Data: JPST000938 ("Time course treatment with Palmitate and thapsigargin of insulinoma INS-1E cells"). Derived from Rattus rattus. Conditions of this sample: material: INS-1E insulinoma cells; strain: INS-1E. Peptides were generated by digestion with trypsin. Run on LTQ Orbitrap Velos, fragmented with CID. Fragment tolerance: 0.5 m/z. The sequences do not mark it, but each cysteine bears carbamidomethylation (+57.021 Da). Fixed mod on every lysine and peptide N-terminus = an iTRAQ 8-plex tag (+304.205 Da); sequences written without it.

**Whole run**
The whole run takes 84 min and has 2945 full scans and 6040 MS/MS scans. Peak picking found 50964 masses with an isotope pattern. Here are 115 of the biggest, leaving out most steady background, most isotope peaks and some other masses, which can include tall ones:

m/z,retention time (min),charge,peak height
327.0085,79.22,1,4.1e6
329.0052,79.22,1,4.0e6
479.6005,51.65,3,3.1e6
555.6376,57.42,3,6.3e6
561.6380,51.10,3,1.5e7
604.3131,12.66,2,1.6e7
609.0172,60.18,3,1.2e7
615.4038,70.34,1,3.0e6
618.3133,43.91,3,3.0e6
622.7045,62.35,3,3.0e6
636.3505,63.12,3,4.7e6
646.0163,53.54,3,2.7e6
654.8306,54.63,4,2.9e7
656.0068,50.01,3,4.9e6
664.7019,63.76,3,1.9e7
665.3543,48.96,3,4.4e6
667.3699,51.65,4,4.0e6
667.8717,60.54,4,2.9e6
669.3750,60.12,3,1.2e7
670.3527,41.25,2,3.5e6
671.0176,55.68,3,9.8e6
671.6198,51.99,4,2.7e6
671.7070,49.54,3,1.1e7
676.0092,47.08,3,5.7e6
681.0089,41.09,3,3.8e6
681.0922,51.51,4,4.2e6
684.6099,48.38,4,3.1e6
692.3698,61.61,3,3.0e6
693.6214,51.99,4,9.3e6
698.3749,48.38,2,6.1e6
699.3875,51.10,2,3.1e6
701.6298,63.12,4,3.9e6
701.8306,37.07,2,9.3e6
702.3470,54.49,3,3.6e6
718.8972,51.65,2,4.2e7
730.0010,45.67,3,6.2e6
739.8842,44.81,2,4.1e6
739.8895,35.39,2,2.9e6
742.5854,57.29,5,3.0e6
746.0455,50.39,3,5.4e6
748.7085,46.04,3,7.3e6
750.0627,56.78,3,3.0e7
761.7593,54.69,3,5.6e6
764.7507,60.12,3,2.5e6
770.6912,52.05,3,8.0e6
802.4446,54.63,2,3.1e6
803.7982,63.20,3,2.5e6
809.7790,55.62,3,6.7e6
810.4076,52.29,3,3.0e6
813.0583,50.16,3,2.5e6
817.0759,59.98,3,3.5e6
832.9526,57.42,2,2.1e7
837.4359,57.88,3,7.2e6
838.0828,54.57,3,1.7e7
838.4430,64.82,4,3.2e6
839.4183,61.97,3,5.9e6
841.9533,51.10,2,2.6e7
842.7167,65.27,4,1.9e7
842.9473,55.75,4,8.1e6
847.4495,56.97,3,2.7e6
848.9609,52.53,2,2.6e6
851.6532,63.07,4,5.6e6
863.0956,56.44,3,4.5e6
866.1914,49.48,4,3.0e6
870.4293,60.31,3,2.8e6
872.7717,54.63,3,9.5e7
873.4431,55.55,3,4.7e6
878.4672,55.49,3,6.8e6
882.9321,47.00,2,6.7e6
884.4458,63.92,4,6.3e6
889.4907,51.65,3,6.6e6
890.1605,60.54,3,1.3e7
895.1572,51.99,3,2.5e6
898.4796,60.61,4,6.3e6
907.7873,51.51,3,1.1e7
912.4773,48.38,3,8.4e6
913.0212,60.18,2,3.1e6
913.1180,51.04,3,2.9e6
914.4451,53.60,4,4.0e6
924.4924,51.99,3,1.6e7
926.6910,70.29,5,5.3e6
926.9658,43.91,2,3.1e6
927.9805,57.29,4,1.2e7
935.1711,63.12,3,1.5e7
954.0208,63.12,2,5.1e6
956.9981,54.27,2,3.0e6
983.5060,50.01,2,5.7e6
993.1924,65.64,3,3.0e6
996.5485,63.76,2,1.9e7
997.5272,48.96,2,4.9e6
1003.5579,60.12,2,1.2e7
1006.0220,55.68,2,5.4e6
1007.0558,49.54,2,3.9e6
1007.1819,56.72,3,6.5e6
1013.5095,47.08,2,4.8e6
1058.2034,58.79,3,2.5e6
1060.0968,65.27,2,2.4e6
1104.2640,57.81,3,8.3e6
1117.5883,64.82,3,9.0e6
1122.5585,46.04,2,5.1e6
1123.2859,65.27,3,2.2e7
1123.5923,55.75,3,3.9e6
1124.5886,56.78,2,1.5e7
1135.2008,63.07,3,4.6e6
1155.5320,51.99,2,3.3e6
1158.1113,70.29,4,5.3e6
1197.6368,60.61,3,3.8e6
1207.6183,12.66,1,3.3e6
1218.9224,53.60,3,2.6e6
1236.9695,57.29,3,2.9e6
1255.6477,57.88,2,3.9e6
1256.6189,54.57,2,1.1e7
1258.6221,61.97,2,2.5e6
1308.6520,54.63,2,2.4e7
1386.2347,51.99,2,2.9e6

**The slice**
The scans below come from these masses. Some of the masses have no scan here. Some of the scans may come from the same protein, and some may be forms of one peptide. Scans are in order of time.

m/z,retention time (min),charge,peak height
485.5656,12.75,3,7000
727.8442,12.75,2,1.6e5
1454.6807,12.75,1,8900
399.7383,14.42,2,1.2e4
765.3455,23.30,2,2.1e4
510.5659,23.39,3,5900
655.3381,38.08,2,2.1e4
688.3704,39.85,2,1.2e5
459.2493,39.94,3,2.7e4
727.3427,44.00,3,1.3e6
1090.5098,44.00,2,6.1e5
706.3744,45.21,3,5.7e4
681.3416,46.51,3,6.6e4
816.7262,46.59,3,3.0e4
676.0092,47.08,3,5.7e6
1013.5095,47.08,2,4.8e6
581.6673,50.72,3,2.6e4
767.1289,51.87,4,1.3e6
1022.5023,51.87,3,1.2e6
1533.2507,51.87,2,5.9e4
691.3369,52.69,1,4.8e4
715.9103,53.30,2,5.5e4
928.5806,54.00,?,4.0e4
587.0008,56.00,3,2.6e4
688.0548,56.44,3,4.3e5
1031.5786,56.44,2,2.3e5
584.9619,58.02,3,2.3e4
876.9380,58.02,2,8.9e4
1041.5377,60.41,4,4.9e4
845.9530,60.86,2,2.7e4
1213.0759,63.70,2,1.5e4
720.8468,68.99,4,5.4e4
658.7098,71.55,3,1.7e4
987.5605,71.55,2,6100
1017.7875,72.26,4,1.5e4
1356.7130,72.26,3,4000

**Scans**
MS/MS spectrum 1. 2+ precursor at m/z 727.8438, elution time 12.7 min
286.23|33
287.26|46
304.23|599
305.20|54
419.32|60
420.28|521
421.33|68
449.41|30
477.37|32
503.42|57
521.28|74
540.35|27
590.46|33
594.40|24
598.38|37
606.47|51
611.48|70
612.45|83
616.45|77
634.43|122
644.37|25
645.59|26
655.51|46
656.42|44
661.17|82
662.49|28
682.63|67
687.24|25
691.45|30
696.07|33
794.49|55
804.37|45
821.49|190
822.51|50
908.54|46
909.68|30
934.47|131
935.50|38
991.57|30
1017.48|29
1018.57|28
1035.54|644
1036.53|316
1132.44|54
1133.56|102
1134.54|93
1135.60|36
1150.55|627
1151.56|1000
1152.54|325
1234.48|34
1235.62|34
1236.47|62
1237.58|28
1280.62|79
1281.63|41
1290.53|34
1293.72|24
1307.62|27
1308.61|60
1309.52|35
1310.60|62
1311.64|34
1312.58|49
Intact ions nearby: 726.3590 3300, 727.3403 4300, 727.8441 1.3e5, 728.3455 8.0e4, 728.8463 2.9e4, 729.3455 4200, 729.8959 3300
Peptide: DTICNQDER (confident, 99%)
From: Coronin (Coro1c, A6J220, Rattus norvegicus)
Ions assigned: 286.23 is y2-H2O | 287.26 is y2-NH3 | 304.23 is y2 | 419.32 is y3 | 420.28 is b1 | 421.33 is b1 iso1 | 503.42 is b2-H2O | 521.28 is b2 | 606.47 is a3 | 616.45 is b3-H2O | 634.43 is b3 | 644.37 is y5-NH3 | 661.17 is y5 | 794.49 is b4 | 804.37 is y6-NH3 | 821.49 is y6 | 822.51 is y6 iso1 | 908.54 is b5 | 909.68 is b5 iso1 | 934.47 is y7 | 935.50 is y7 iso1 | 1017.48 is y8-H2O | 1035.54 is y8 | 1133.56 is b7-H2O | 1151.56 is b7 | 1152.54 is b7 iso1 | 1280.62 is b8 | 1281.63 is b8 iso1

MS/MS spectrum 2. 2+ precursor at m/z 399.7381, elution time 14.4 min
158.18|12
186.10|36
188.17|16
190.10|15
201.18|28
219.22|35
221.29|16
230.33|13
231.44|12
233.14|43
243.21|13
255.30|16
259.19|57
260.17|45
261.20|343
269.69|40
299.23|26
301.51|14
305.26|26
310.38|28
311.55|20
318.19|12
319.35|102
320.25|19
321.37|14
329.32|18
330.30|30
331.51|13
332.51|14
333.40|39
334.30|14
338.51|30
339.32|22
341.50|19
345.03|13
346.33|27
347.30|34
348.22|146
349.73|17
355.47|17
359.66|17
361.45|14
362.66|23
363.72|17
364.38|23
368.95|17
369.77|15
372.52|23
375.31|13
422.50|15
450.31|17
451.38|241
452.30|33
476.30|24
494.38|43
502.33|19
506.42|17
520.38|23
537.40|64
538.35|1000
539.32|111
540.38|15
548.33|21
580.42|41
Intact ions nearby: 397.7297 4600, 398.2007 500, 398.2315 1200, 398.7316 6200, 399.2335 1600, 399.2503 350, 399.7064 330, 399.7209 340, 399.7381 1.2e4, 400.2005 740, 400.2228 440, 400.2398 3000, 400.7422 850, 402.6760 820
Peptide: no peptide assigned

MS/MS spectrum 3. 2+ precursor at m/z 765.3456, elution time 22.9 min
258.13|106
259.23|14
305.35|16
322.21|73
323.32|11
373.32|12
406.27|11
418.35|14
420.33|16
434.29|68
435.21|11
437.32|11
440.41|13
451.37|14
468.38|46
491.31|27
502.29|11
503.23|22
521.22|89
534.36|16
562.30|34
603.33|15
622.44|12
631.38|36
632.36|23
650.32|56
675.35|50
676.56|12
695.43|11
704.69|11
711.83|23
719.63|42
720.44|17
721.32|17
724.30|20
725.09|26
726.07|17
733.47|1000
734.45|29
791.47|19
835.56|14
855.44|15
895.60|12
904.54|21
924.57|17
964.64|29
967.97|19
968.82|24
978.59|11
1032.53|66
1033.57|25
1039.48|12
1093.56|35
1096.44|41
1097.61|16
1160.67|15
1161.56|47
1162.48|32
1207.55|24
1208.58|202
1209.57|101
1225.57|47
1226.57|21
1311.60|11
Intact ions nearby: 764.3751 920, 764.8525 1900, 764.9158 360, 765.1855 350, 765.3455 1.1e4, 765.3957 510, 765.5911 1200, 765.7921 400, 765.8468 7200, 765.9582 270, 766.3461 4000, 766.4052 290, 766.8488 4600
Peptide: EGALCEEN[Deamidated]M[Oxidation]R (confident, 99%)
From: Elongation factor 2 (Eef2, P05197, Rattus norvegicus)
Ions assigned: 322.21 is y2 | 434.29 is b1 | 435.21 is b1 iso1 | 491.31 is b2 | 562.30 is b3 | 675.35 is b4 | 964.64 is b6 | 1093.56 is b7 | 1096.44 is y9 | 1097.61 is y9 iso1 | 1208.58 is b8 | 1209.57 is b8 iso1

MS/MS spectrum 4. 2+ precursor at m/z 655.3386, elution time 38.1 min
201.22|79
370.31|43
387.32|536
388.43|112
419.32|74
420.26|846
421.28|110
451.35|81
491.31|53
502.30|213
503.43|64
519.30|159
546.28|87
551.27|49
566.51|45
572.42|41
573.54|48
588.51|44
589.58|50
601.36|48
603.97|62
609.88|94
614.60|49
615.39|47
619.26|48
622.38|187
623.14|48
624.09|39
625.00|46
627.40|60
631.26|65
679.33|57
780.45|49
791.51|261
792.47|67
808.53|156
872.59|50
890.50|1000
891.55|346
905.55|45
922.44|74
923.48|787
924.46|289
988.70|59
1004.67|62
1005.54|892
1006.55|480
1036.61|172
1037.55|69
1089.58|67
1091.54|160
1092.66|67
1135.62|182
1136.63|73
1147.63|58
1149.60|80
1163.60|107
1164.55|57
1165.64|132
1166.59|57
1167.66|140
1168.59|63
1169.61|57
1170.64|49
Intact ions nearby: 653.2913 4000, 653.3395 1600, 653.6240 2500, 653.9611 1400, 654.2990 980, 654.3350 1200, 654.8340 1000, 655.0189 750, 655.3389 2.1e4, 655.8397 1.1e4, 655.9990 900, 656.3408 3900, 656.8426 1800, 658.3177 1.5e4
Peptide: DVCEDLVR (confident, 99%)
From: DNA-directed RNA polymerase subunit beta (Polr3b, A0ABK0L8N3, Rattus norvegicus)
Ions assigned: 370.31 is y3-NH3 | 387.32 is y3 | 388.43 is y3 iso1 | 420.26 is b1 | 421.28 is b1 iso1 | 491.31 is a2 | 502.30 is y4 | 503.43 is y4 iso1 | 519.30 is b2 | 679.33 is b3 | 780.45 is a4 | 791.51 is y6 | 792.47 is y6 iso1 | 808.53 is b4 | 890.50 is y7 | 891.55 is y7 iso1 | 905.55 is b5-H2O | 923.48 is b5 | 924.46 is b5 iso1 | 1036.61 is b6 | 1037.55 is b6 iso1 | 1135.62 is b7 | 1136.63 is b7 iso1

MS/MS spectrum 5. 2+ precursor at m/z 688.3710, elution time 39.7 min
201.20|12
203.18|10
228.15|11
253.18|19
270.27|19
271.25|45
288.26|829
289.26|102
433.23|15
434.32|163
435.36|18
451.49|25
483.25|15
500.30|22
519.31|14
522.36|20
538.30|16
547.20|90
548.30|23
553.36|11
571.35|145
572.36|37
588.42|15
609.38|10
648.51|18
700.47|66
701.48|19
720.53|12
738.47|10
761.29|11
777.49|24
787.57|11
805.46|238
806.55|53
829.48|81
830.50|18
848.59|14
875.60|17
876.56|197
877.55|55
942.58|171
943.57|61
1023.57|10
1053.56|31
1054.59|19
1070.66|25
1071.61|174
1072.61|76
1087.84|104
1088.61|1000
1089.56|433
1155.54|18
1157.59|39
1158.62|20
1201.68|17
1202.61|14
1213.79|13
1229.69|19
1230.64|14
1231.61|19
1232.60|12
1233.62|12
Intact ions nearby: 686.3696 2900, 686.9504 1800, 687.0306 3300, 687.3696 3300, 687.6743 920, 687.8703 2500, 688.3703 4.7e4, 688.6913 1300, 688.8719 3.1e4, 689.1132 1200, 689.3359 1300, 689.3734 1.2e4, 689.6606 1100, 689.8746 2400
Peptide: ELEEAPDIR (confident, 99%)
From: RNA polymerase II subunit A C-terminal domain phosphatase (Ctdp1, A0A0G2K0J7, Rattus norvegicus)
Ions assigned: 271.25 is y2-NH3 | 288.26 is y2 | 434.32 is b1 | 435.36 is b1 iso1 | 500.30 is y4 | 547.20 is b2 | 548.30 is b2 iso1 | 571.35 is y5 | 572.36 is y5 iso1 | 700.47 is y6 | 701.48 is y6 iso1 | 777.49 is a4 | 805.46 is b4 | 806.55 is b4 iso1 | 829.48 is y7 | 830.50 is y7 iso1 | 876.56 is b5 | 877.55 is b5 iso1 | 942.58 is y8 | 943.57 is y8 iso1 | 1070.66 is b7-H2O | 1071.61 is b7-NH3 | 1072.61 is b7-NH3 iso1 | 1088.61 is b7 | 1089.56 is b7 iso1

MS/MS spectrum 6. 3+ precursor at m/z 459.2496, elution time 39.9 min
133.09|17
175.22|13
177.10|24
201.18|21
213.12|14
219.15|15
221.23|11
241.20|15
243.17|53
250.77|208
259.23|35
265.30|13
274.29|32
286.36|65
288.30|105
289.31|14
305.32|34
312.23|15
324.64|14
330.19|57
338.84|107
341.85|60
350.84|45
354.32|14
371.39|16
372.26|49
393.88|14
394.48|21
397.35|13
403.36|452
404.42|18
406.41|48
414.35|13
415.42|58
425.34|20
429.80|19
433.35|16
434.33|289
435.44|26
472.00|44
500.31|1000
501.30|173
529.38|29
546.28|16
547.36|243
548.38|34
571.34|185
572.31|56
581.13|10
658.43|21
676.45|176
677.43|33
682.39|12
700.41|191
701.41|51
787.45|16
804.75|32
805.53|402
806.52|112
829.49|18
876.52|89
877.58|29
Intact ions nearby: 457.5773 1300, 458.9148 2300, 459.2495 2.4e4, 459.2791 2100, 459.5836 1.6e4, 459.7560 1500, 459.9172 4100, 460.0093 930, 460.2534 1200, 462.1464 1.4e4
The same neutral mass as scan 5, at another charge and at about the same time. The peaks in common include scan 5's b2, b4, b5, y2, y4, y5, y6 and y7.
Peptide: ELEEAPDIR (confident, 99%)
From: RNA polymerase II subunit A C-terminal domain phosphatase (Ctdp1, A0A0G2K0J7, Rattus norvegicus)
Ions assigned: 250.77 is y4 2+ | 286.36 is y5 2+ | 288.30 is y2 | 338.84 is b3 2+ | 341.85 is y6-H2O 2+ | 350.84 is y6 2+ | 403.36 is y3 or b4 2+ | 415.42 is y7 2+ | 434.33 is b1 | 435.44 is b1 iso1 | 472.00 is y8 2+ | 500.31 is y4 | 501.30 is y4 iso1 | 529.38 is b2-H2O | 547.36 is b2 | 548.38 is b2 iso1 | 571.34 is y5 | 572.31 is y5 iso1 | 658.43 is b3-H2O | 676.45 is b3 | 677.43 is b3 iso1 | 700.41 is y6 | 701.41 is y6 iso1 | 805.53 is b4 | 806.52 is b4 iso1 | 829.49 is y7 | 876.52 is b5 | 877.58 is b5 iso1

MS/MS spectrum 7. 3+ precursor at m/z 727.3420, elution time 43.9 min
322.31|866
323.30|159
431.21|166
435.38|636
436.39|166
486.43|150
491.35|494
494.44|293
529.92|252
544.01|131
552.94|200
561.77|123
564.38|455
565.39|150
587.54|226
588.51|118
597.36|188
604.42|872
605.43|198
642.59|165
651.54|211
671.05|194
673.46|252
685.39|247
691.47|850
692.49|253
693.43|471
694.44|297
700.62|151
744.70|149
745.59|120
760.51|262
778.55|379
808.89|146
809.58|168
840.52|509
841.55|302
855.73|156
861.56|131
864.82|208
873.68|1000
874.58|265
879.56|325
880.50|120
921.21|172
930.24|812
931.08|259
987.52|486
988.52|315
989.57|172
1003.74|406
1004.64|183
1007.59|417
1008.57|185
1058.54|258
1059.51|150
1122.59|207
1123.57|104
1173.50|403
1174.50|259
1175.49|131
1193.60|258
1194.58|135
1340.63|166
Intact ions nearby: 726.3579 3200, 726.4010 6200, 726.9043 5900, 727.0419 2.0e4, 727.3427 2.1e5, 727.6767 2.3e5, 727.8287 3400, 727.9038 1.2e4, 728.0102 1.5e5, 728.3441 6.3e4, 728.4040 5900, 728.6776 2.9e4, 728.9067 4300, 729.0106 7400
Peptide: GEISSTQDAM[Oxidation]M[Oxidation]EEIFR (confident, 99%)
From: Bleomycin hydrolase (Blmh, P70645, Rattus norvegicus)
Ions assigned: 322.31 is y2 | 435.38 is y3 | 436.39 is y3 iso1 | 491.35 is b2 | 494.44 is y7 2+ | 529.92 is y8 2+ | 552.94 is b8-H2O 2+ | 561.77 is b8 2+ | 564.38 is y4 | 565.39 is y4 iso1 | 587.54 is y9 2+ | 597.36 is b9 2+ | 604.42 is b3 | 605.43 is b3 iso1 | 651.54 is y10 2+ | 671.05 is b10 2+ | 673.46 is b4-H2O | 691.47 is b4 | 692.49 is b4 iso1 | 693.43 is y5 | 744.70 is b11 2+ | 760.51 is b5-H2O | 778.55 is b5 | 808.89 is b12 2+ | 840.52 is y6 | 841.55 is y6 iso1 | 861.56 is b6-H2O | 873.68 is b13 2+ | 879.56 is b6 | 880.50 is b6 iso1 | 921.21 is b14-H2O 2+ | 930.24 is b14 2+ | 987.52 is y7 | 988.52 is y7 iso1 | 1003.74 is b15 2+ | 1007.59 is b7 | 1008.57 is b7 iso1 | 1058.54 is y8 | 1059.51 is y8 iso1 | 1122.59 is b8 | 1123.57 is b8 iso1 | 1173.50 is y9 | 1174.50 is y9 iso1 | 1193.60 is b9 | 1194.58 is b9 iso1 | 1340.63 is b10

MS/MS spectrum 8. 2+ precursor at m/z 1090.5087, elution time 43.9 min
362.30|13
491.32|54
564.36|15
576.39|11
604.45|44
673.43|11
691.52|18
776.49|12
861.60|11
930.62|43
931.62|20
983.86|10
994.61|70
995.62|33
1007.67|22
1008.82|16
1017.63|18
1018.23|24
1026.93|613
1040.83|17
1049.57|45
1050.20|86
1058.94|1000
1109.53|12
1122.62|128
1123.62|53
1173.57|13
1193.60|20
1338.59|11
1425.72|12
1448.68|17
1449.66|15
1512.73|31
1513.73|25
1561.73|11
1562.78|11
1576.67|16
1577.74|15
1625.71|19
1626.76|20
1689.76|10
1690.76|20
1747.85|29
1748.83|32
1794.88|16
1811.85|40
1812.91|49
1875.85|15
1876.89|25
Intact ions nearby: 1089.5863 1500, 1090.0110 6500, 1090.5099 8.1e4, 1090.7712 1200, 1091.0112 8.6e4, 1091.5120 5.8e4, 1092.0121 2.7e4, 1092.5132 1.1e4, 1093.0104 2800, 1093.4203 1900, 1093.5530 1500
Same neutral mass as scan 7, in a different charge state and at about the same time. The peaks in common include scan 7's b2, b3, b7, b8 and y4.
Peptide: GEISSTQDAM[Oxidation]M[Oxidation]EEIFR (confident, 99%)
From: Bleomycin hydrolase (Blmh, P70645, Rattus norvegicus)
Ions assigned: 362.30 is b1 | 491.32 is b2 | 564.36 is y4 | 576.39 is a3 | 604.45 is b3 | 673.43 is b4-H2O | 1007.67 is b7 | 1008.82 is b7 iso1 | 1122.62 is b8 | 1123.62 is b8 iso1

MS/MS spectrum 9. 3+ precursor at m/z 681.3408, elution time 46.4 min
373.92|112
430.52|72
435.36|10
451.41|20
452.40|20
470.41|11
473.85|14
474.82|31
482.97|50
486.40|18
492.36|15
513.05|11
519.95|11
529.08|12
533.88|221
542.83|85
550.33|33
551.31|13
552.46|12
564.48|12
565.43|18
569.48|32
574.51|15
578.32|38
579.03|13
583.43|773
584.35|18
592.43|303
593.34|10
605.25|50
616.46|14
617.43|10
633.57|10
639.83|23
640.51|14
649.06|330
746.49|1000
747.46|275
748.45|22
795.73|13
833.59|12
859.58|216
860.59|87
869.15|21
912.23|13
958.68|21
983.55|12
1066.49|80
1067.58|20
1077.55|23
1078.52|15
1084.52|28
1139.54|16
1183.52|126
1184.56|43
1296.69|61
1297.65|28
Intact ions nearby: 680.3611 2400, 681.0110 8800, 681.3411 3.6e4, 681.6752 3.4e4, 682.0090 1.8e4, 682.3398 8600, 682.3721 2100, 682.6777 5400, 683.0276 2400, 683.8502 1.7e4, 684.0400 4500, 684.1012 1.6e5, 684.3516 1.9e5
Peptide: GAEEM[Dioxidation]ETVIPVDIM[Oxidation]R (leaning, 70%); alternatively GAEEM[Dioxidation]ETVIP[Oxidation]VDIMR (doubtful, 15%)
The doubt is over which residue is modified.
From: Parkinson disease protein 7 homolog (Park7, O88767, Rattus norvegicus)
Ions assigned (best match): 373.92 is y6 2+ | 430.52 is y7 2+ | 533.88 is b7-H2O 2+ | 542.83 is b7 2+ | 550.33 is y4 | 551.31 is y4 iso1 | 583.43 is b8-H2O 2+ | 592.43 is b8 2+ | 639.83 is b9-H2O 2+ | 649.06 is b9 2+ | 746.49 is y6 | 747.46 is y6 iso1 | 859.58 is y7 | 860.59 is y7 iso1 | 958.68 is y8 | 1066.49 is b7-H2O | 1067.58 is b7-H2O iso1 | 1084.52 is b7 | 1183.52 is b8 | 1184.56 is b8 iso1 | 1296.69 is b9 | 1297.65 is b9 iso1

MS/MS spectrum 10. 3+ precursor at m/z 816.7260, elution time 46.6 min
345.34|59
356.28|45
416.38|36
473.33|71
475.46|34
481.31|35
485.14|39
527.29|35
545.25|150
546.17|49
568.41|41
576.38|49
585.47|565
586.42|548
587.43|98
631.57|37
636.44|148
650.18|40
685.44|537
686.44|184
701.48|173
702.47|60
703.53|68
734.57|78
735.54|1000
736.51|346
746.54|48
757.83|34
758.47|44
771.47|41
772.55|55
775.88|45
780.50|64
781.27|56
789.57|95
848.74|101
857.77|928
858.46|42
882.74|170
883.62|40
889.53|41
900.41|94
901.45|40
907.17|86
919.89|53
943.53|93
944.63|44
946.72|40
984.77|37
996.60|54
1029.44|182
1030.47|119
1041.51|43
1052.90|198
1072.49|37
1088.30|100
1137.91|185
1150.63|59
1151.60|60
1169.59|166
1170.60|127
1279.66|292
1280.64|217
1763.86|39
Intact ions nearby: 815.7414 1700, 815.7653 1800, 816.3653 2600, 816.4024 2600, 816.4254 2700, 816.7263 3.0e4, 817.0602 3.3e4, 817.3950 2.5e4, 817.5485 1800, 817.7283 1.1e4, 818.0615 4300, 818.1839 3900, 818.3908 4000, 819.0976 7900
Peptide: W[Dioxidation]IVPGGGM[Oxidation]EPEEEPDGAAVR (tentative, 45%); alternatively W[Dioxidation]IVP[Oxidation]GGGMEPEEEPDGAAVR (tentative, 40%)
The doubt is over which residue is modified.
From: Diphosphoinositol polyphosphate phosphohydrolase 3-alpha (Nudt11, D3ZYH3, Rattus norvegicus)
Ions assigned (best match): 345.34 is y3 | 416.38 is y4 | 473.33 is y5 | 585.47 is y11 2+ | 636.44 is b2 | 685.44 is y7 | 686.44 is y7 iso1 | 735.54 is b3 | 736.51 is b3 iso1 | 771.47 is y15-H2O 2+ | 780.50 is y15 2+ | 848.74 is y17-H2O 2+ or y17-NH3 2+ | 857.77 is y17 2+ | 882.74 is b13 2+ | 889.53 is b5 | 907.17 is y18 2+ | 943.53 is y9 | 944.63 is y9 iso1 | 946.72 is b6 | 1052.90 is b17 2+ | 1072.49 is y10 | 1088.30 is b18 2+ | 1137.91 is b19 2+ | 1150.63 is b8 | 1151.60 is y11-H2O | 1169.59 is y11 | 1170.60 is y11 iso1 | 1279.66 is b9 | 1280.64 is b9 iso1 | 1763.86 is b13

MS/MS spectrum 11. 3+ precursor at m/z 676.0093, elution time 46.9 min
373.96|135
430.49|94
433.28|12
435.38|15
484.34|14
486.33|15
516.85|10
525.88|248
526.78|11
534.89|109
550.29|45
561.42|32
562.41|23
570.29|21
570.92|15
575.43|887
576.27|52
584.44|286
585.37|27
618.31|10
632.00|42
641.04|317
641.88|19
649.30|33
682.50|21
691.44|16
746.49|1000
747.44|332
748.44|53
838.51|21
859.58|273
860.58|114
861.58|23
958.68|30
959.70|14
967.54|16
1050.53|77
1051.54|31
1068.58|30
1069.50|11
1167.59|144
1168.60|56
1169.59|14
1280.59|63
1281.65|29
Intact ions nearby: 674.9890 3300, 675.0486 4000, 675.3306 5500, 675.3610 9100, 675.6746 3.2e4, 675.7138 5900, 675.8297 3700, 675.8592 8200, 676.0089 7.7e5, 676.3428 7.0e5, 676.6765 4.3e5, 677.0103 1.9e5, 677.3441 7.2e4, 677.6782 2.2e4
Peptide: GAEEM[Oxidation]ETVIPVDIM[Oxidation]R (confident, 99%)
From: Parkinson disease protein 7 homolog (Park7, O88767, Rattus norvegicus)
Ions assigned: 373.96 is y6 2+ | 430.49 is y7 2+ | 525.88 is b7-H2O 2+ | 534.89 is b7 2+ | 550.29 is y4 | 562.41 is b3 | 575.43 is b8-H2O 2+ | 584.44 is b8 2+ | 632.00 is b9-H2O 2+ | 641.04 is b9 2+ | 649.30 is y5 | 691.44 is b4 | 746.49 is y6 | 747.44 is y6 iso1 | 838.51 is b5 | 859.58 is y7 | 860.58 is y7 iso1 | 958.68 is y8 | 959.70 is y8 iso1 | 967.54 is b6 | 1050.53 is b7-H2O | 1051.54 is b7-H2O iso1 | 1068.58 is b7 | 1069.50 is b7 iso1 | 1167.59 is b8 | 1168.60 is b8 iso1 | 1280.59 is b9 | 1281.65 is b9 iso1

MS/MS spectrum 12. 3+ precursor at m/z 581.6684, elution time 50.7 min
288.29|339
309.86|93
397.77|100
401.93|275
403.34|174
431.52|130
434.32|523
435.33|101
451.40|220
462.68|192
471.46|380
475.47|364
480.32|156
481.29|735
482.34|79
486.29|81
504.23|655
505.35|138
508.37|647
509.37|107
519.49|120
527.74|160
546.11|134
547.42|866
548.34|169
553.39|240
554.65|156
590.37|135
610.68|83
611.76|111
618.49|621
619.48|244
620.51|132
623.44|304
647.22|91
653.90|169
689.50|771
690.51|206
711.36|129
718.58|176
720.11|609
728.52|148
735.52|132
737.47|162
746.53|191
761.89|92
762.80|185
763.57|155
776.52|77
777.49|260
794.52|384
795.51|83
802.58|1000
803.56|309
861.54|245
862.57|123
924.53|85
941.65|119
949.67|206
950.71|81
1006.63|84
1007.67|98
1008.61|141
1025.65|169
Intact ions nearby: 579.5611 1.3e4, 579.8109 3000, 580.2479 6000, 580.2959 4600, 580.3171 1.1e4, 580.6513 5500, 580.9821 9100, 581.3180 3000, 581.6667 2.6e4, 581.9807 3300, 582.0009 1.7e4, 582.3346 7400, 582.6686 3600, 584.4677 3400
Peptide: N[Deamidated]GLVLFGNDGK (fairly confident, 95%)
From: 10-formyltetrahydrofolate dehydrogenase (Aldh1l2, A0A8I5ZRH3, Rattus norvegicus)
Ions assigned: 397.77 is y5 2+ | 401.93 is b5 2+ | 434.32 is y1-NH3 | 435.33 is y1-NH3 iso1 | 451.40 is y1 | 471.46 is y6 2+ | 475.47 is b6 2+ | 504.23 is b7 2+ | 508.37 is y2 | 509.37 is y2 iso1 | 590.37 is b3 | 618.49 is b9 2+ | 623.44 is y3 | 689.50 is b4 | 690.51 is b4 iso1 | 737.47 is y4 | 776.52 is y5-H2O | 777.49 is y5-NH3 | 794.52 is y5 | 795.51 is y5 iso1 | 802.58 is b5 | 803.56 is b5 iso1 | 941.65 is y6 | 949.67 is b6 | 950.71 is b6 iso1 | 1006.63 is b7

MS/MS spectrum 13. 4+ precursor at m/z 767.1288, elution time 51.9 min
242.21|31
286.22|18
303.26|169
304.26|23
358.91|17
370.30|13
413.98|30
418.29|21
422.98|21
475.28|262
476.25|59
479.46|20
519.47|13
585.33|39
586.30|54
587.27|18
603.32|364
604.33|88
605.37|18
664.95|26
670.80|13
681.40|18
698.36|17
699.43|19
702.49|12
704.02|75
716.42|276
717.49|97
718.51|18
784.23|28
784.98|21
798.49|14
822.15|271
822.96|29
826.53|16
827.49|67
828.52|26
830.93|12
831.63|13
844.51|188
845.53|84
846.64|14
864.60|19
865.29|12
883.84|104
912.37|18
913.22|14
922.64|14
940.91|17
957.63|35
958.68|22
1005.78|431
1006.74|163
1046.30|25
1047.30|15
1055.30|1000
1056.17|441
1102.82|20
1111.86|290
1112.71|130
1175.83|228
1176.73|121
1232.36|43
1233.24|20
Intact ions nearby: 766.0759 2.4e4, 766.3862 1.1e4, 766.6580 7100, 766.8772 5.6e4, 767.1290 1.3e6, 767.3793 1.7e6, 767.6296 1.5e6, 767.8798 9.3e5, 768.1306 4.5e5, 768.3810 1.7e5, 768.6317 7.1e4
Peptide: FACN[Deamidated]GTVIEHPEYGEVIQLQGDQR (fairly confident, 85%)
From: Eukaryotic translation initiation factor 1 (Eif1, A0ABK0KVZ2, Rattus norvegicus)
Ions assigned: 303.26 is y2 | 418.29 is y3 | 422.98 is y7 2+ | 475.28 is y4 | 476.25 is y4 iso1 | 585.33 is y5-H2O | 586.30 is y5-NH3 | 587.27 is y5-NH3 iso1 | 603.32 is y5 | 604.33 is y5 iso1 | 716.42 is y6 | 717.49 is y6 iso1 | 822.15 is b12-H2O 2+ | 844.51 is y7 | 845.53 is y7 iso1 | 957.63 is y8 | 958.68 is y8 iso1 | 1005.78 is b15 2+ | 1055.30 is b16 2+ | 1111.86 is b17 2+ | 1175.83 is b18 2+ | 1232.36 is b19 2+

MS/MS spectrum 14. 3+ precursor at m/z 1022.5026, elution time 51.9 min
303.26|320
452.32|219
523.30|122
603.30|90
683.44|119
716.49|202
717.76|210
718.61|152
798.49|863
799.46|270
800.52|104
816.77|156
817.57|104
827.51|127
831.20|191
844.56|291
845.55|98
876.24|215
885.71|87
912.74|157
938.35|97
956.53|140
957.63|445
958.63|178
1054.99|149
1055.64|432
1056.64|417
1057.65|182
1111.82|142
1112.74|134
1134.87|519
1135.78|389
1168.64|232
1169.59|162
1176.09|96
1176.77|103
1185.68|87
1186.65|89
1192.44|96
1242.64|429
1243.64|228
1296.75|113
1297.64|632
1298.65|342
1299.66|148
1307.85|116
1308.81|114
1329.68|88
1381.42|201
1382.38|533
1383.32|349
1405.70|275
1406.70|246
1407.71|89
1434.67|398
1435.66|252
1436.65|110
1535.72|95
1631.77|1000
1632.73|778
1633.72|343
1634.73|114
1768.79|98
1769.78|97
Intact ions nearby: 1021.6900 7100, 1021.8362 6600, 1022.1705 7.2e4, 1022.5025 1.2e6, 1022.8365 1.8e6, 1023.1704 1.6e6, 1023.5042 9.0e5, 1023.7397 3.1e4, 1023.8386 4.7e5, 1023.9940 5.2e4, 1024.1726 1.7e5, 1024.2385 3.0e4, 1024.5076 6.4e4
The same neutral mass as scan 13, at another charge and at about the same time. Recurring here: scan 13's b16 2+, b17 2+, y2, y5, y6, y7 and y8.
Peptide: FACN[Deamidated]GTVIEHPEYGEVIQLQGDQR (confident, 99%)
From: Eukaryotic translation initiation factor 1 (Eif1, A0ABK0KVZ2, Rattus norvegicus)
Ions assigned: 303.26 is y2 | 452.32 is b1 | 523.30 is b2 | 603.30 is y5 | 683.44 is b3 | 716.49 is y6 | 798.49 is b4 | 799.46 is b4 iso1 | 816.77 is y14 2+ | 827.51 is y7-NH3 or a5 | 831.20 is b12 2+ | 844.56 is y7 | 845.55 is y7 iso1 | 912.74 is b13 2+ | 956.53 is b6 | 957.63 is y8 | 958.63 is y8 iso1 | 1054.99 is b16 2+ | 1055.64 is y18 2+ or b7 | 1056.64 is y9 | 1057.65 is y9 iso1 | 1111.82 is b17 2+ | 1134.87 is y20 2+ | 1168.64 is b8 | 1169.59 is b8 iso1 | 1185.68 is y10 | 1192.44 is y21 2+ | 1242.64 is y11 | 1243.64 is y11 iso1 | 1297.64 is b9 | 1298.65 is b9 iso1 | 1307.85 is y23 2+ | 1382.38 is b22 2+ | 1405.70 is y12 | 1406.70 is y12 iso1 | 1434.67 is b10 | 1435.66 is b10 iso1 | 1631.77 is y14 | 1632.73 is y14 iso1 | 1768.79 is y15 | 1769.78 is y15 iso1

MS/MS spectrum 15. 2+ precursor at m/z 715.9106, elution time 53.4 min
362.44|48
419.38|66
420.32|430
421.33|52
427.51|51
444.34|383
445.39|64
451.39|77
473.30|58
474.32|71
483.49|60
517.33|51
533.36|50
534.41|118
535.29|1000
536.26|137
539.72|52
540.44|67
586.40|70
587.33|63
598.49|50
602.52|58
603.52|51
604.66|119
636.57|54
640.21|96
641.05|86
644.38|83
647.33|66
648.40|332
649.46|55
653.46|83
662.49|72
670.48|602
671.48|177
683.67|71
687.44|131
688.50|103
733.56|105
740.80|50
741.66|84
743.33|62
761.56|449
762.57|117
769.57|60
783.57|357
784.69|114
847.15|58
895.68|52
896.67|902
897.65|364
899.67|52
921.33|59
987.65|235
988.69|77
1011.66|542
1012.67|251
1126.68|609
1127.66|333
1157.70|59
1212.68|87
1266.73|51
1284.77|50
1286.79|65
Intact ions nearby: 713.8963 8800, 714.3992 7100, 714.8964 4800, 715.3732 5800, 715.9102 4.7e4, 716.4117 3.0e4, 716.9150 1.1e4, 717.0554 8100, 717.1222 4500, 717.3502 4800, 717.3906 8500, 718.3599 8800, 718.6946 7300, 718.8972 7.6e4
Peptide: DDILPELGVR (confident, 99%)
From: Cysteine--tRNA ligase, cytoplasmic (Cars1, A6HYC6, Rattus norvegicus)
Ions assigned: 420.32 is b1 | 421.33 is b1 iso1 | 444.34 is y4 | 445.39 is y4 iso1 | 517.33 is b2-H2O | 535.29 is b2 | 536.26 is b2 iso1 | 648.40 is b3 | 649.46 is b3 iso1 | 653.46 is y6-NH3 | 670.48 is y6 | 671.48 is y6 iso1 | 733.56 is a4 | 761.56 is b4 | 762.57 is b4 iso1 | 783.57 is y7 | 784.69 is y7 iso1 | 896.67 is y8 | 897.65 is y8 iso1 | 987.65 is b6 | 988.69 is b6 iso1 | 1011.66 is y9 | 1012.67 is y9 iso1 | 1157.70 is b8

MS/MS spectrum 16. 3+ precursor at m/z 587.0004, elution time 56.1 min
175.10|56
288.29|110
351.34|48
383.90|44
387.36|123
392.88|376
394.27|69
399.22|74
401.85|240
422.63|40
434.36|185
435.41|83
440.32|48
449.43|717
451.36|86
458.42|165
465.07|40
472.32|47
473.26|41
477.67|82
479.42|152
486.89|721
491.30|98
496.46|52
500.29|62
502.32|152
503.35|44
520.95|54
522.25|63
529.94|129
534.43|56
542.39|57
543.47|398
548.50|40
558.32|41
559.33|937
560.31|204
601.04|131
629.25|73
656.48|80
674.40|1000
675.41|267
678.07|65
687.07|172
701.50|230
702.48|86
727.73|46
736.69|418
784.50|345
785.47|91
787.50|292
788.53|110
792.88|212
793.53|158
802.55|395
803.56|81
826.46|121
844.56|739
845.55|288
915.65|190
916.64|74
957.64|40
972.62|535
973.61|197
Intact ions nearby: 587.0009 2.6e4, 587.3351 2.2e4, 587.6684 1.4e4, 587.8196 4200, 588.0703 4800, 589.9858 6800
Peptide: EGPLTLGLDGDVLR (confident, 99%)
From: Proton-associated sugar transporter A (Slc45a1, Q8K4S3, Rattus norvegicus)
Ions assigned: 175.10 is y1 | 288.29 is y2 | 387.36 is y3 | 394.27 is y7 2+ | 401.85 is b5 2+ | 434.36 is b1 | 479.42 is y9 2+ | 486.89 is b7 2+ | 491.30 is b2 | 502.32 is y4 | 503.35 is y4 iso1 | 520.95 is y10-H2O 2+ | 529.94 is y10 2+ | 534.43 is b8-H2O 2+ | 542.39 is y5-NH3 | 543.47 is b8 2+ | 559.33 is y5 | 560.31 is y5 iso1 | 601.04 is b9 2+ | 656.48 is y6-H2O | 674.40 is y6 | 675.41 is y6 iso1 | 678.07 is b11-H2O 2+ | 687.07 is b11 2+ | 701.50 is b4 | 702.48 is b4 iso1 | 736.69 is b12 2+ | 787.50 is y7 | 788.53 is y7 iso1 | 792.88 is b13 2+ | 802.55 is b5 | 803.56 is b5 iso1 | 844.56 is y8 | 845.55 is y8 iso1 | 915.65 is b6 | 916.64 is b6 iso1 | 957.64 is y9 | 972.62 is b7 | 973.61 is b7 iso1

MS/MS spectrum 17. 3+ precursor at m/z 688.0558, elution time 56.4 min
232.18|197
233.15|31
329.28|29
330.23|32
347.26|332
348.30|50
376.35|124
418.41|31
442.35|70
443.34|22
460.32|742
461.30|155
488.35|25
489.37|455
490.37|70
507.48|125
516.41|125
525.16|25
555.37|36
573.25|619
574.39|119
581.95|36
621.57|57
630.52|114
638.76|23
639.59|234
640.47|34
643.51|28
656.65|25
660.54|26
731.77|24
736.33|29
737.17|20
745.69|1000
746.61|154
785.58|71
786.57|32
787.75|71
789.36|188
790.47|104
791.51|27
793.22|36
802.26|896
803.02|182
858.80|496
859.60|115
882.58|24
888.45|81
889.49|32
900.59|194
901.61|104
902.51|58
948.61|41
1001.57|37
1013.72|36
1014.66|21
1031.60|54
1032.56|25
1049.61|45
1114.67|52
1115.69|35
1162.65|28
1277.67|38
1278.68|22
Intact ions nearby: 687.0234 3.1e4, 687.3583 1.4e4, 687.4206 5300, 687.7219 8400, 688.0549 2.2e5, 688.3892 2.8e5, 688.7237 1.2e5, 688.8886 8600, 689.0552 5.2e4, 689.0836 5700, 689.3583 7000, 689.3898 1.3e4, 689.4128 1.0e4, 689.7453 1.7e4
Peptide: ALPGM[Oxidation]GTTIDVILIN[Deamidated]GR (tentative, 60%); alternatively ALP[Oxidation]GMGTTIDVILIN[Deamidated]GR (doubtful, 35%)
The doubt is over which residue is modified.
From: Eukaryotic translation initiation factor 5B (Eif5b, B2GUV7, Rattus norvegicus)
Ions assigned (best match): 232.18 is y2 | 329.28 is y3-H2O | 330.23 is y3-NH3 | 347.26 is y3 | 376.35 is b1 | 460.32 is y4 | 461.30 is y4 iso1 | 489.37 is b2 | 490.37 is b2 iso1 | 507.48 is y9 2+ | 516.41 is b8-H2O 2+ | 555.37 is y5-H2O | 573.25 is y5 | 574.39 is y5 iso1 | 581.95 is b9 2+ | 630.52 is b10-H2O 2+ | 639.59 is b10 2+ | 643.51 is b4 | 745.69 is b12 2+ | 785.58 is y7 | 786.57 is y7 iso1 | 802.26 is b13 2+ | 858.80 is b14 2+ | 882.58 is y8-H2O | 900.59 is y8 | 901.61 is y8 iso1 | 948.61 is b7 | 1013.72 is y9 | 1014.66 is y9 iso1 | 1031.60 is b8-H2O | 1032.56 is b8-H2O iso1 | 1049.61 is b8 | 1114.67 is y10 | 1115.69 is y10 iso1 | 1162.65 is b9 | 1277.67 is b10 | 1278.68 is b10 iso1

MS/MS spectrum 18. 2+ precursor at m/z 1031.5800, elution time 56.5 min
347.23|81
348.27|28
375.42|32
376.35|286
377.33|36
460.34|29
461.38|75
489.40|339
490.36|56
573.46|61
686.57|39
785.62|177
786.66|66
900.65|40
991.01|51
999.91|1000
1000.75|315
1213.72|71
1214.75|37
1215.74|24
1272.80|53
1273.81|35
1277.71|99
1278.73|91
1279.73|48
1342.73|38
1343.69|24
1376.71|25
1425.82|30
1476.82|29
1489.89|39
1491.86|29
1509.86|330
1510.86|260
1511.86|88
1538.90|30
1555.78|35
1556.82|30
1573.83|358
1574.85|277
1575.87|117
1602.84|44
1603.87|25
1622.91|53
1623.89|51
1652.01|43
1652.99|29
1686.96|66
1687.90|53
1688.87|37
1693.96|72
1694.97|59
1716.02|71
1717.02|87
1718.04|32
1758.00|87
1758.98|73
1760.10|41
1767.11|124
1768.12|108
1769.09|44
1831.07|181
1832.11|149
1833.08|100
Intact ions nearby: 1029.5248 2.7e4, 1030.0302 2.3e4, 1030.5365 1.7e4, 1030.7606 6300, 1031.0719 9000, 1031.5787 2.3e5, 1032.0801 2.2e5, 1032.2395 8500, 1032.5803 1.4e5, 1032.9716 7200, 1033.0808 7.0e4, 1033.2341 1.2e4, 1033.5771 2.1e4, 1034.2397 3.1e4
Peptide: ALPGM[Oxidation]GTTIDVILIN[Deamidated]GR (leaning, 80%); alternatively ALP[Oxidation]GMGTTIDVILIN[Deamidated]GR (doubtful, 15%)
The doubt is over which residue is modified.
From: Eukaryotic translation initiation factor 5B (Eif5b, B2GUV7, Rattus norvegicus)
Ions assigned (best match): 347.23 is y3 | 376.35 is b1 | 377.33 is b1 iso1 | 460.34 is y4 | 461.38 is a2 | 489.40 is b2 | 490.36 is b2 iso1 | 573.46 is y5 | 686.57 is y6 | 785.62 is y7 | 786.66 is y7 iso1 | 900.65 is y8 | 1272.80 is y12 | 1273.81 is y12 iso1 | 1277.71 is b10 | 1278.73 is b10 iso1 | 1376.71 is b11 | 1476.82 is y14 | 1489.89 is b12 | 1555.78 is y15-H2O | 1573.83 is y15 | 1574.85 is y15 iso1 | 1602.84 is b13 | 1603.87 is b13 iso1 | 1686.96 is y16 | 1687.90 is y16 iso1 | 1716.02 is b14 | 1717.02 is b14 iso1 | 1831.07 is b15 | 1832.11 is b15 iso1

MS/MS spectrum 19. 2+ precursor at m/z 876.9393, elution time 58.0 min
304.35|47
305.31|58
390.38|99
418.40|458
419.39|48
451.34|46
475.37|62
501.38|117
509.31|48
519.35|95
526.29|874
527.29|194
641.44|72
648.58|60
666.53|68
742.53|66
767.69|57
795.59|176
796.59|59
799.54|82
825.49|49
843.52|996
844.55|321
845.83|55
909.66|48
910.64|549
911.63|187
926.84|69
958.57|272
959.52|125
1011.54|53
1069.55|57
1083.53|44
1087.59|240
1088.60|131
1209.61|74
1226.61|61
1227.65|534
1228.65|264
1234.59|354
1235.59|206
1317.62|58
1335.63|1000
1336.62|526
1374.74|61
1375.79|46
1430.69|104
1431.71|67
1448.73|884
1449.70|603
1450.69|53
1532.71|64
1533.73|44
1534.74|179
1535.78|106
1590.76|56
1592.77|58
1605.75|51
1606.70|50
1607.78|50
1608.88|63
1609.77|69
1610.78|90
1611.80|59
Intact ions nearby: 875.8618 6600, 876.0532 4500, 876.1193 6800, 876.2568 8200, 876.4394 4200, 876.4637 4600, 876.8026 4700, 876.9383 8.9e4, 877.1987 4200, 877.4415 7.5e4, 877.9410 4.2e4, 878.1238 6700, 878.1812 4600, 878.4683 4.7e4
Peptide: LTFEDTTDFFGR (confident, 99%)
From: Nuclear receptor 2C2-associated protein (Nr2c2ap, A6KA87, Rattus norvegicus)
Ions assigned: 390.38 is a1 | 418.40 is b1 | 419.39 is b1 iso1 | 501.38 is b2-H2O | 509.31 is y4-NH3 | 519.35 is b2 | 526.29 is y4 | 527.29 is y4 iso1 | 641.44 is y5 | 648.58 is b3-H2O | 666.53 is b3 | 742.53 is y6 | 767.69 is a4 | 795.59 is b4 | 796.59 is b4 iso1 | 825.49 is y7-H2O | 843.52 is y7 | 844.55 is y7 iso1 | 910.64 is b5 | 911.63 is b5 iso1 | 958.57 is y8 | 959.52 is y8 iso1 | 1011.54 is b6 | 1069.55 is y9-H2O | 1087.59 is y9 | 1088.60 is y9 iso1 | 1209.61 is b8-H2O | 1227.65 is b8 | 1228.65 is b8 iso1 | 1234.59 is y10 | 1235.59 is y10 iso1 | 1317.62 is y11-H2O | 1335.63 is y11 | 1336.62 is y11 iso1 | 1374.74 is b9 | 1375.79 is b9 iso1

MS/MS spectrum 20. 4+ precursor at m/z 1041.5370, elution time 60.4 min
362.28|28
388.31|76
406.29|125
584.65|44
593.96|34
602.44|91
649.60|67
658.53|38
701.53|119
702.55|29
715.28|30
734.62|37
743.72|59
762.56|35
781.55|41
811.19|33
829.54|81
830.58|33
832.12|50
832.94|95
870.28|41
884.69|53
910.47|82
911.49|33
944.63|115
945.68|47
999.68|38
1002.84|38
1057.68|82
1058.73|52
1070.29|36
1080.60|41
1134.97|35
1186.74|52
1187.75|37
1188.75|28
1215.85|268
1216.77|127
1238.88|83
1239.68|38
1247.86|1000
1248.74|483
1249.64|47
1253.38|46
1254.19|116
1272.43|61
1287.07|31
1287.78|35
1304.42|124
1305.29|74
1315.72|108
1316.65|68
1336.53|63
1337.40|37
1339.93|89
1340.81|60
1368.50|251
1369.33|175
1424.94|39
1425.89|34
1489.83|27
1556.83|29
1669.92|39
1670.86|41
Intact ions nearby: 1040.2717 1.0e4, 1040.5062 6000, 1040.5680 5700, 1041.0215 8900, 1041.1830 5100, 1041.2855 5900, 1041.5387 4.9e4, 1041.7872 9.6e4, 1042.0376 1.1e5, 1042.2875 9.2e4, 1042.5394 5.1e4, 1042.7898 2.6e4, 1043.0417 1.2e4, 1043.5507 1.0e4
Peptide: TPVVQDLEELGALPEEAAGGDEDREKEILM[Oxidation]ER (confident, 99%)
From: Myosin IXb (Myo9b, A0ABK0LIG1, Rattus norvegicus)
Ions assigned: 406.29 is b1 | 602.44 is b3 | 701.53 is b4 | 702.55 is b4 iso1 | 762.56 is y9 2+ | 829.54 is b5 | 830.58 is b5 iso1 | 944.63 is b6 | 945.68 is b6 iso1 | 1057.68 is b7 | 1058.73 is b7 iso1 | 1070.29 is y16 2+ | 1186.74 is b8 | 1187.75 is b8 iso1 | 1238.88 is y7 or y19-H2O 2+ | 1247.86 is y19 2+ | 1254.19 is b22-H2O 2+ | 1304.42 is y20 2+ | 1315.72 is b9 | 1316.65 is b9 iso1 | 1339.93 is y21 2+ | 1368.50 is y22 2+ | 1424.94 is y23 2+ | 1556.83 is b12 | 1669.92 is b13 | 1670.86 is b13 iso1

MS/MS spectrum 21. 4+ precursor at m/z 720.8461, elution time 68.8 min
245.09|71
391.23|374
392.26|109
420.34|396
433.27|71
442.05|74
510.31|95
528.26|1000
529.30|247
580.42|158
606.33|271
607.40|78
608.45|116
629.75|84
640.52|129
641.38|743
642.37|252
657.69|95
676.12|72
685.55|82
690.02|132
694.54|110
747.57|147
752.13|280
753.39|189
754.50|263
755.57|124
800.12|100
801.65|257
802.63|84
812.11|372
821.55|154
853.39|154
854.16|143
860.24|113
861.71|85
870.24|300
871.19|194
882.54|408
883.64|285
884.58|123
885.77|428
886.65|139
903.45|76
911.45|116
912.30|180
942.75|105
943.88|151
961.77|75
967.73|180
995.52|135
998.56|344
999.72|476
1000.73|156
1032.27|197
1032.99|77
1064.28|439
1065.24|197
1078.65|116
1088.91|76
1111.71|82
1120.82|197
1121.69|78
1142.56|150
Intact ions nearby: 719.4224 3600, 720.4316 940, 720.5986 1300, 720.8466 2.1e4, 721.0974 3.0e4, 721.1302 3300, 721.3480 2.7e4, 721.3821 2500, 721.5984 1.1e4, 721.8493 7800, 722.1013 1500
Peptide: N[Deamidated]GEFELM[Oxidation]HVDEFIDELLHSER (fairly confident, 95%)
From: Pre-mRNA-splicing factor 38B (Prpf38a, D3ZGL5, Rattus norvegicus)
Ions assigned: 391.23 is y3 | 420.34 is b1 or y10 3+ | 510.31 is y4-H2O | 528.26 is y4 | 529.30 is y4 iso1 | 606.33 is b3 | 607.40 is b3 iso1 | 629.75 is y10 2+ or y15 3+ | 640.52 is b8 2+ | 641.38 is y5 | 642.37 is y5 iso1 | 685.55 is y11-H2O 2+ | 690.02 is b9 2+ | 694.54 is y11 2+ | 747.57 is b10 2+ | 752.13 is y12 2+ | 753.39 is b4 | 754.50 is y6 | 755.57 is y6 iso1 | 801.65 is y13 2+ | 812.11 is b11 2+ | 870.24 is y14 2+ | 882.54 is b5 | 885.77 is b12 2+ | 995.52 is b6 | 998.56 is y8 | 999.72 is b14 2+ | 1064.28 is b15 2+ | 1111.71 is y9 or b16-H2O 2+ | 1120.82 is b16 2+ | 1142.56 is b7

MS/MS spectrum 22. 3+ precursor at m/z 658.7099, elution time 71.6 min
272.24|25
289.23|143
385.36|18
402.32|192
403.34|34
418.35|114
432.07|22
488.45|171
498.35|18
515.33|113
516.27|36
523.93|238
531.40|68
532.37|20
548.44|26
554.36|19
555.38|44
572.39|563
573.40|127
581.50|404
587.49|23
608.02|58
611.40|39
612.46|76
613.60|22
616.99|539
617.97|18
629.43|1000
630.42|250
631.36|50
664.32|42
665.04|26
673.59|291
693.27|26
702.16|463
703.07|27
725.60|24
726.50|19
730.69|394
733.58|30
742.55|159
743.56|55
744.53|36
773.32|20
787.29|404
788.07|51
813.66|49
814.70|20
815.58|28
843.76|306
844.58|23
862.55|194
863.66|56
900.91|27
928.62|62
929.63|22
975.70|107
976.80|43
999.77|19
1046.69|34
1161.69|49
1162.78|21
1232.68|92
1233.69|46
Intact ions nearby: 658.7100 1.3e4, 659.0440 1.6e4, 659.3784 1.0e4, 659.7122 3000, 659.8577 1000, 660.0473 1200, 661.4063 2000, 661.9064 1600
Peptide: LLDSELADALGGLLNR (confident, 99%)
From: Methionine--tRNA ligase, mitochondrial (Mars2, D4A9V7, Rattus norvegicus)
Ions assigned: 272.24 is y2-NH3 | 289.23 is y2 | 402.32 is y3 | 403.34 is y3 iso1 | 418.35 is b1 | 488.45 is b6 2+ | 515.33 is y4 | 516.27 is y4 iso1 | 523.93 is b7 2+ | 531.40 is b2 | 532.37 is b2 iso1 | 554.36 is y5-H2O | 555.38 is y5-NH3 | 572.39 is y5 | 573.40 is y5 iso1 | 581.50 is b8 2+ | 608.02 is b9-H2O 2+ | 611.40 is y6-H2O | 616.99 is b9 2+ | 629.43 is y6 | 630.42 is y6 iso1 | 673.59 is b10 2+ | 702.16 is b11 2+ | 730.69 is b12 2+ | 733.58 is b4 | 742.55 is y7 | 743.56 is y7 iso1 | 787.29 is b13 2+ | 813.66 is y8 | 814.70 is y8 iso1 | 843.76 is b14 2+ | 862.55 is b5 | 863.66 is b5 iso1 | 928.62 is y9 | 929.63 is y9 iso1 | 975.70 is b6 | 976.80 is b6 iso1 | 1046.69 is b7 | 1161.69 is b8 | 1162.78 is b8 iso1 | 1232.68 is b9 | 1233.69 is b9 iso1

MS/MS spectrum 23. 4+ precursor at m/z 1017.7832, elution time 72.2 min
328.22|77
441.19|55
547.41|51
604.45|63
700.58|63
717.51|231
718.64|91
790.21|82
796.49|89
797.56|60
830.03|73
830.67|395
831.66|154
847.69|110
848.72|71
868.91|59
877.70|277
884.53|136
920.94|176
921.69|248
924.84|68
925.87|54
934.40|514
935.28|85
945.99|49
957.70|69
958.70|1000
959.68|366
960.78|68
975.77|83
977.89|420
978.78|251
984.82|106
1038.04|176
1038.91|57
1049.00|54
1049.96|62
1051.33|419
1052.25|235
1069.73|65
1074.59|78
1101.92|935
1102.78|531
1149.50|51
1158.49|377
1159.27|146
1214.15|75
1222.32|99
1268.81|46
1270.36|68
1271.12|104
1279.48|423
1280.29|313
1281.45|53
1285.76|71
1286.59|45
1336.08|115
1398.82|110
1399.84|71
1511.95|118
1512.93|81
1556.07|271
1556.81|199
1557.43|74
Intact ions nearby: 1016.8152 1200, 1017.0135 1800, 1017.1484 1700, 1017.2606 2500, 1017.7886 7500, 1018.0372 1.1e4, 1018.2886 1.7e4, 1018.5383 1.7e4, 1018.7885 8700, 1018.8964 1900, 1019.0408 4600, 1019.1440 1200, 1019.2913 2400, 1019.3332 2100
Peptide: LEGLIQPDDLINQLTFIM[Oxidation]DANQTYLVSERLER (confident, 99%)
From: FAS-associated factor 2 (Faf2, Q5BK32, Rattus norvegicus)
Ions assigned: 547.41 is b2 | 604.45 is b3 | 717.51 is b4 | 718.64 is b4 iso1 | 790.21 is y13 2+ | 830.67 is b5 | 831.66 is b5 iso1 | 877.70 is b13 2+ | 920.94 is y15 2+ | 934.40 is b14 2+ | 958.70 is b6 | 959.68 is b6 iso1 | 977.89 is y16 2+ | 984.82 is b15 2+ or y8-NH3 | 1051.33 is y17 2+ | 1101.92 is y18 2+ | 1158.49 is y19 2+ | 1222.32 is y20 2+ | 1268.81 is b9-NH3 | 1270.36 is y21-H2O 2+ | 1279.48 is y21 2+ | 1285.76 is b9 | 1286.59 is b9 iso1 | 1336.08 is y22 2+ | 1398.82 is b10 | 1399.84 is b10 iso1 | 1511.95 is b11 | 1512.93 is b11 iso1 | 1556.07 is y26 2+

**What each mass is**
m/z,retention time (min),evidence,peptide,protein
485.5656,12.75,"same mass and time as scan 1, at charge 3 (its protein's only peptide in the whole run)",DTICNQDER,Coro1c (rests on one peptide)
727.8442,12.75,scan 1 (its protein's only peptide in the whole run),DTICNQDER,Coro1c (rests on one peptide)
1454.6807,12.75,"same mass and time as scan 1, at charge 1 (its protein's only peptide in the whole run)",DTICNQDER,Coro1c (rests on one peptide)
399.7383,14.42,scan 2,unlabelled,-
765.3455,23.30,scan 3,EGALCEEN[Deamidated]M[Oxidation]R,Eef2
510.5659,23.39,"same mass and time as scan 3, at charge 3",EGALCEEN[Deamidated]M[Oxidation]R,Eef2
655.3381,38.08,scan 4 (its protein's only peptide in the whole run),DVCEDLVR,Polr3b (rests on one peptide)
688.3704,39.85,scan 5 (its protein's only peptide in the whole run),ELEEAPDIR,Ctdp1 (rests on one peptide)
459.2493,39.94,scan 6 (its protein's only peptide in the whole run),ELEEAPDIR,Ctdp1 (rests on one peptide)
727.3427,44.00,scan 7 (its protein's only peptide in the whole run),GEISSTQDAM[Oxidation]M[Oxidation]EEIFR,Blmh (rests on one peptide)
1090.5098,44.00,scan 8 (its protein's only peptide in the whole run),GEISSTQDAM[Oxidation]M[Oxidation]EEIFR,Blmh (rests on one peptide)
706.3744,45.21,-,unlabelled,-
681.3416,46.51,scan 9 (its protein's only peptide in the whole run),GAEEM[Dioxidation]ETVIPVDIM[Oxidation]R (site uncertain),Park7 (rests on one peptide)
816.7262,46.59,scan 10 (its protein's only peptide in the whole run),W[Dioxidation]IVPGGGM[Oxidation]EPEEEPDGAAVR (site uncertain),Nudt11 (rests on one peptide)
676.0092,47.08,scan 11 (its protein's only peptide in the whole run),GAEEM[Oxidation]ETVIPVDIM[Oxidation]R,Park7 (rests on one peptide)
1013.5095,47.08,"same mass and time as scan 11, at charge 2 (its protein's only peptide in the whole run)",GAEEM[Oxidation]ETVIPVDIM[Oxidation]R,Park7 (rests on one peptide)
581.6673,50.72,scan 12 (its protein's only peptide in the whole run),N[Deamidated]GLVLFGNDGK,Aldh1l2 (rests on one peptide)
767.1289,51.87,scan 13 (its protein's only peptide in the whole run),FACN[Deamidated]GTVIEHPEYGEVIQLQGDQR,Eif1 (rests on one peptide)
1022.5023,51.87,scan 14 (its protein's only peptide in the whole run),FACN[Deamidated]GTVIEHPEYGEVIQLQGDQR,Eif1 (rests on one peptide)
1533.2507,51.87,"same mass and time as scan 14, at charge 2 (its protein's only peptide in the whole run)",FACN[Deamidated]GTVIEHPEYGEVIQLQGDQR,Eif1 (rests on one peptide)
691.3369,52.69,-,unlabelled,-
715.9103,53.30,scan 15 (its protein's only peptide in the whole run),DDILPELGVR,Cars1 (rests on one peptide)
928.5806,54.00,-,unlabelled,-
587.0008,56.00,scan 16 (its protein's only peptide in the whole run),EGPLTLGLDGDVLR,Slc45a1 (rests on one peptide)
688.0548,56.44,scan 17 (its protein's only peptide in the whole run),ALPGM[Oxidation]GTTIDVILIN[Deamidated]GR (site uncertain),Eif5b (rests on one peptide)
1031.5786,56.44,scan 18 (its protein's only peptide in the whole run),ALPGM[Oxidation]GTTIDVILIN[Deamidated]GR (site uncertain),Eif5b (rests on one peptide)
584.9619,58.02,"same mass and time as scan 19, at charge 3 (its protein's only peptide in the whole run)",LTFEDTTDFFGR,Nr2c2ap (rests on one peptide)
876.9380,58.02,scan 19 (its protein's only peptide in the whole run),LTFEDTTDFFGR,Nr2c2ap (rests on one peptide)
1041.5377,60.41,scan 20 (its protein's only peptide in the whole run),TPVVQDLEELGALPEEAAGGDEDREKEILM[Oxidation]ER,Myo9b (rests on one peptide)
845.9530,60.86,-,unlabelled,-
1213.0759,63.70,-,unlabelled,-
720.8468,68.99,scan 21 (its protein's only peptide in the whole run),N[Deamidated]GEFELM[Oxidation]HVDEFIDELLHSER,Prpf38a (rests on one peptide)
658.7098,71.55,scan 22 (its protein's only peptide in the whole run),LLDSELADALGGLLNR,Mars2 (rests on one peptide)
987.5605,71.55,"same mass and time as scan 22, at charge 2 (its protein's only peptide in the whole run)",LLDSELADALGGLLNR,Mars2 (rests on one peptide)
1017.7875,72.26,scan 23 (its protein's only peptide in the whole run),LEGLIQPDDLINQLTFIM[Oxidation]DANQTYLVSERLER,Faf2 (rests on one peptide)
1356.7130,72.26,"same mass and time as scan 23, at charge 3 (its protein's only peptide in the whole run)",LEGLIQPDDLINQLTFIM[Oxidation]DANQTYLVSERLER,Faf2 (rests on one peptide)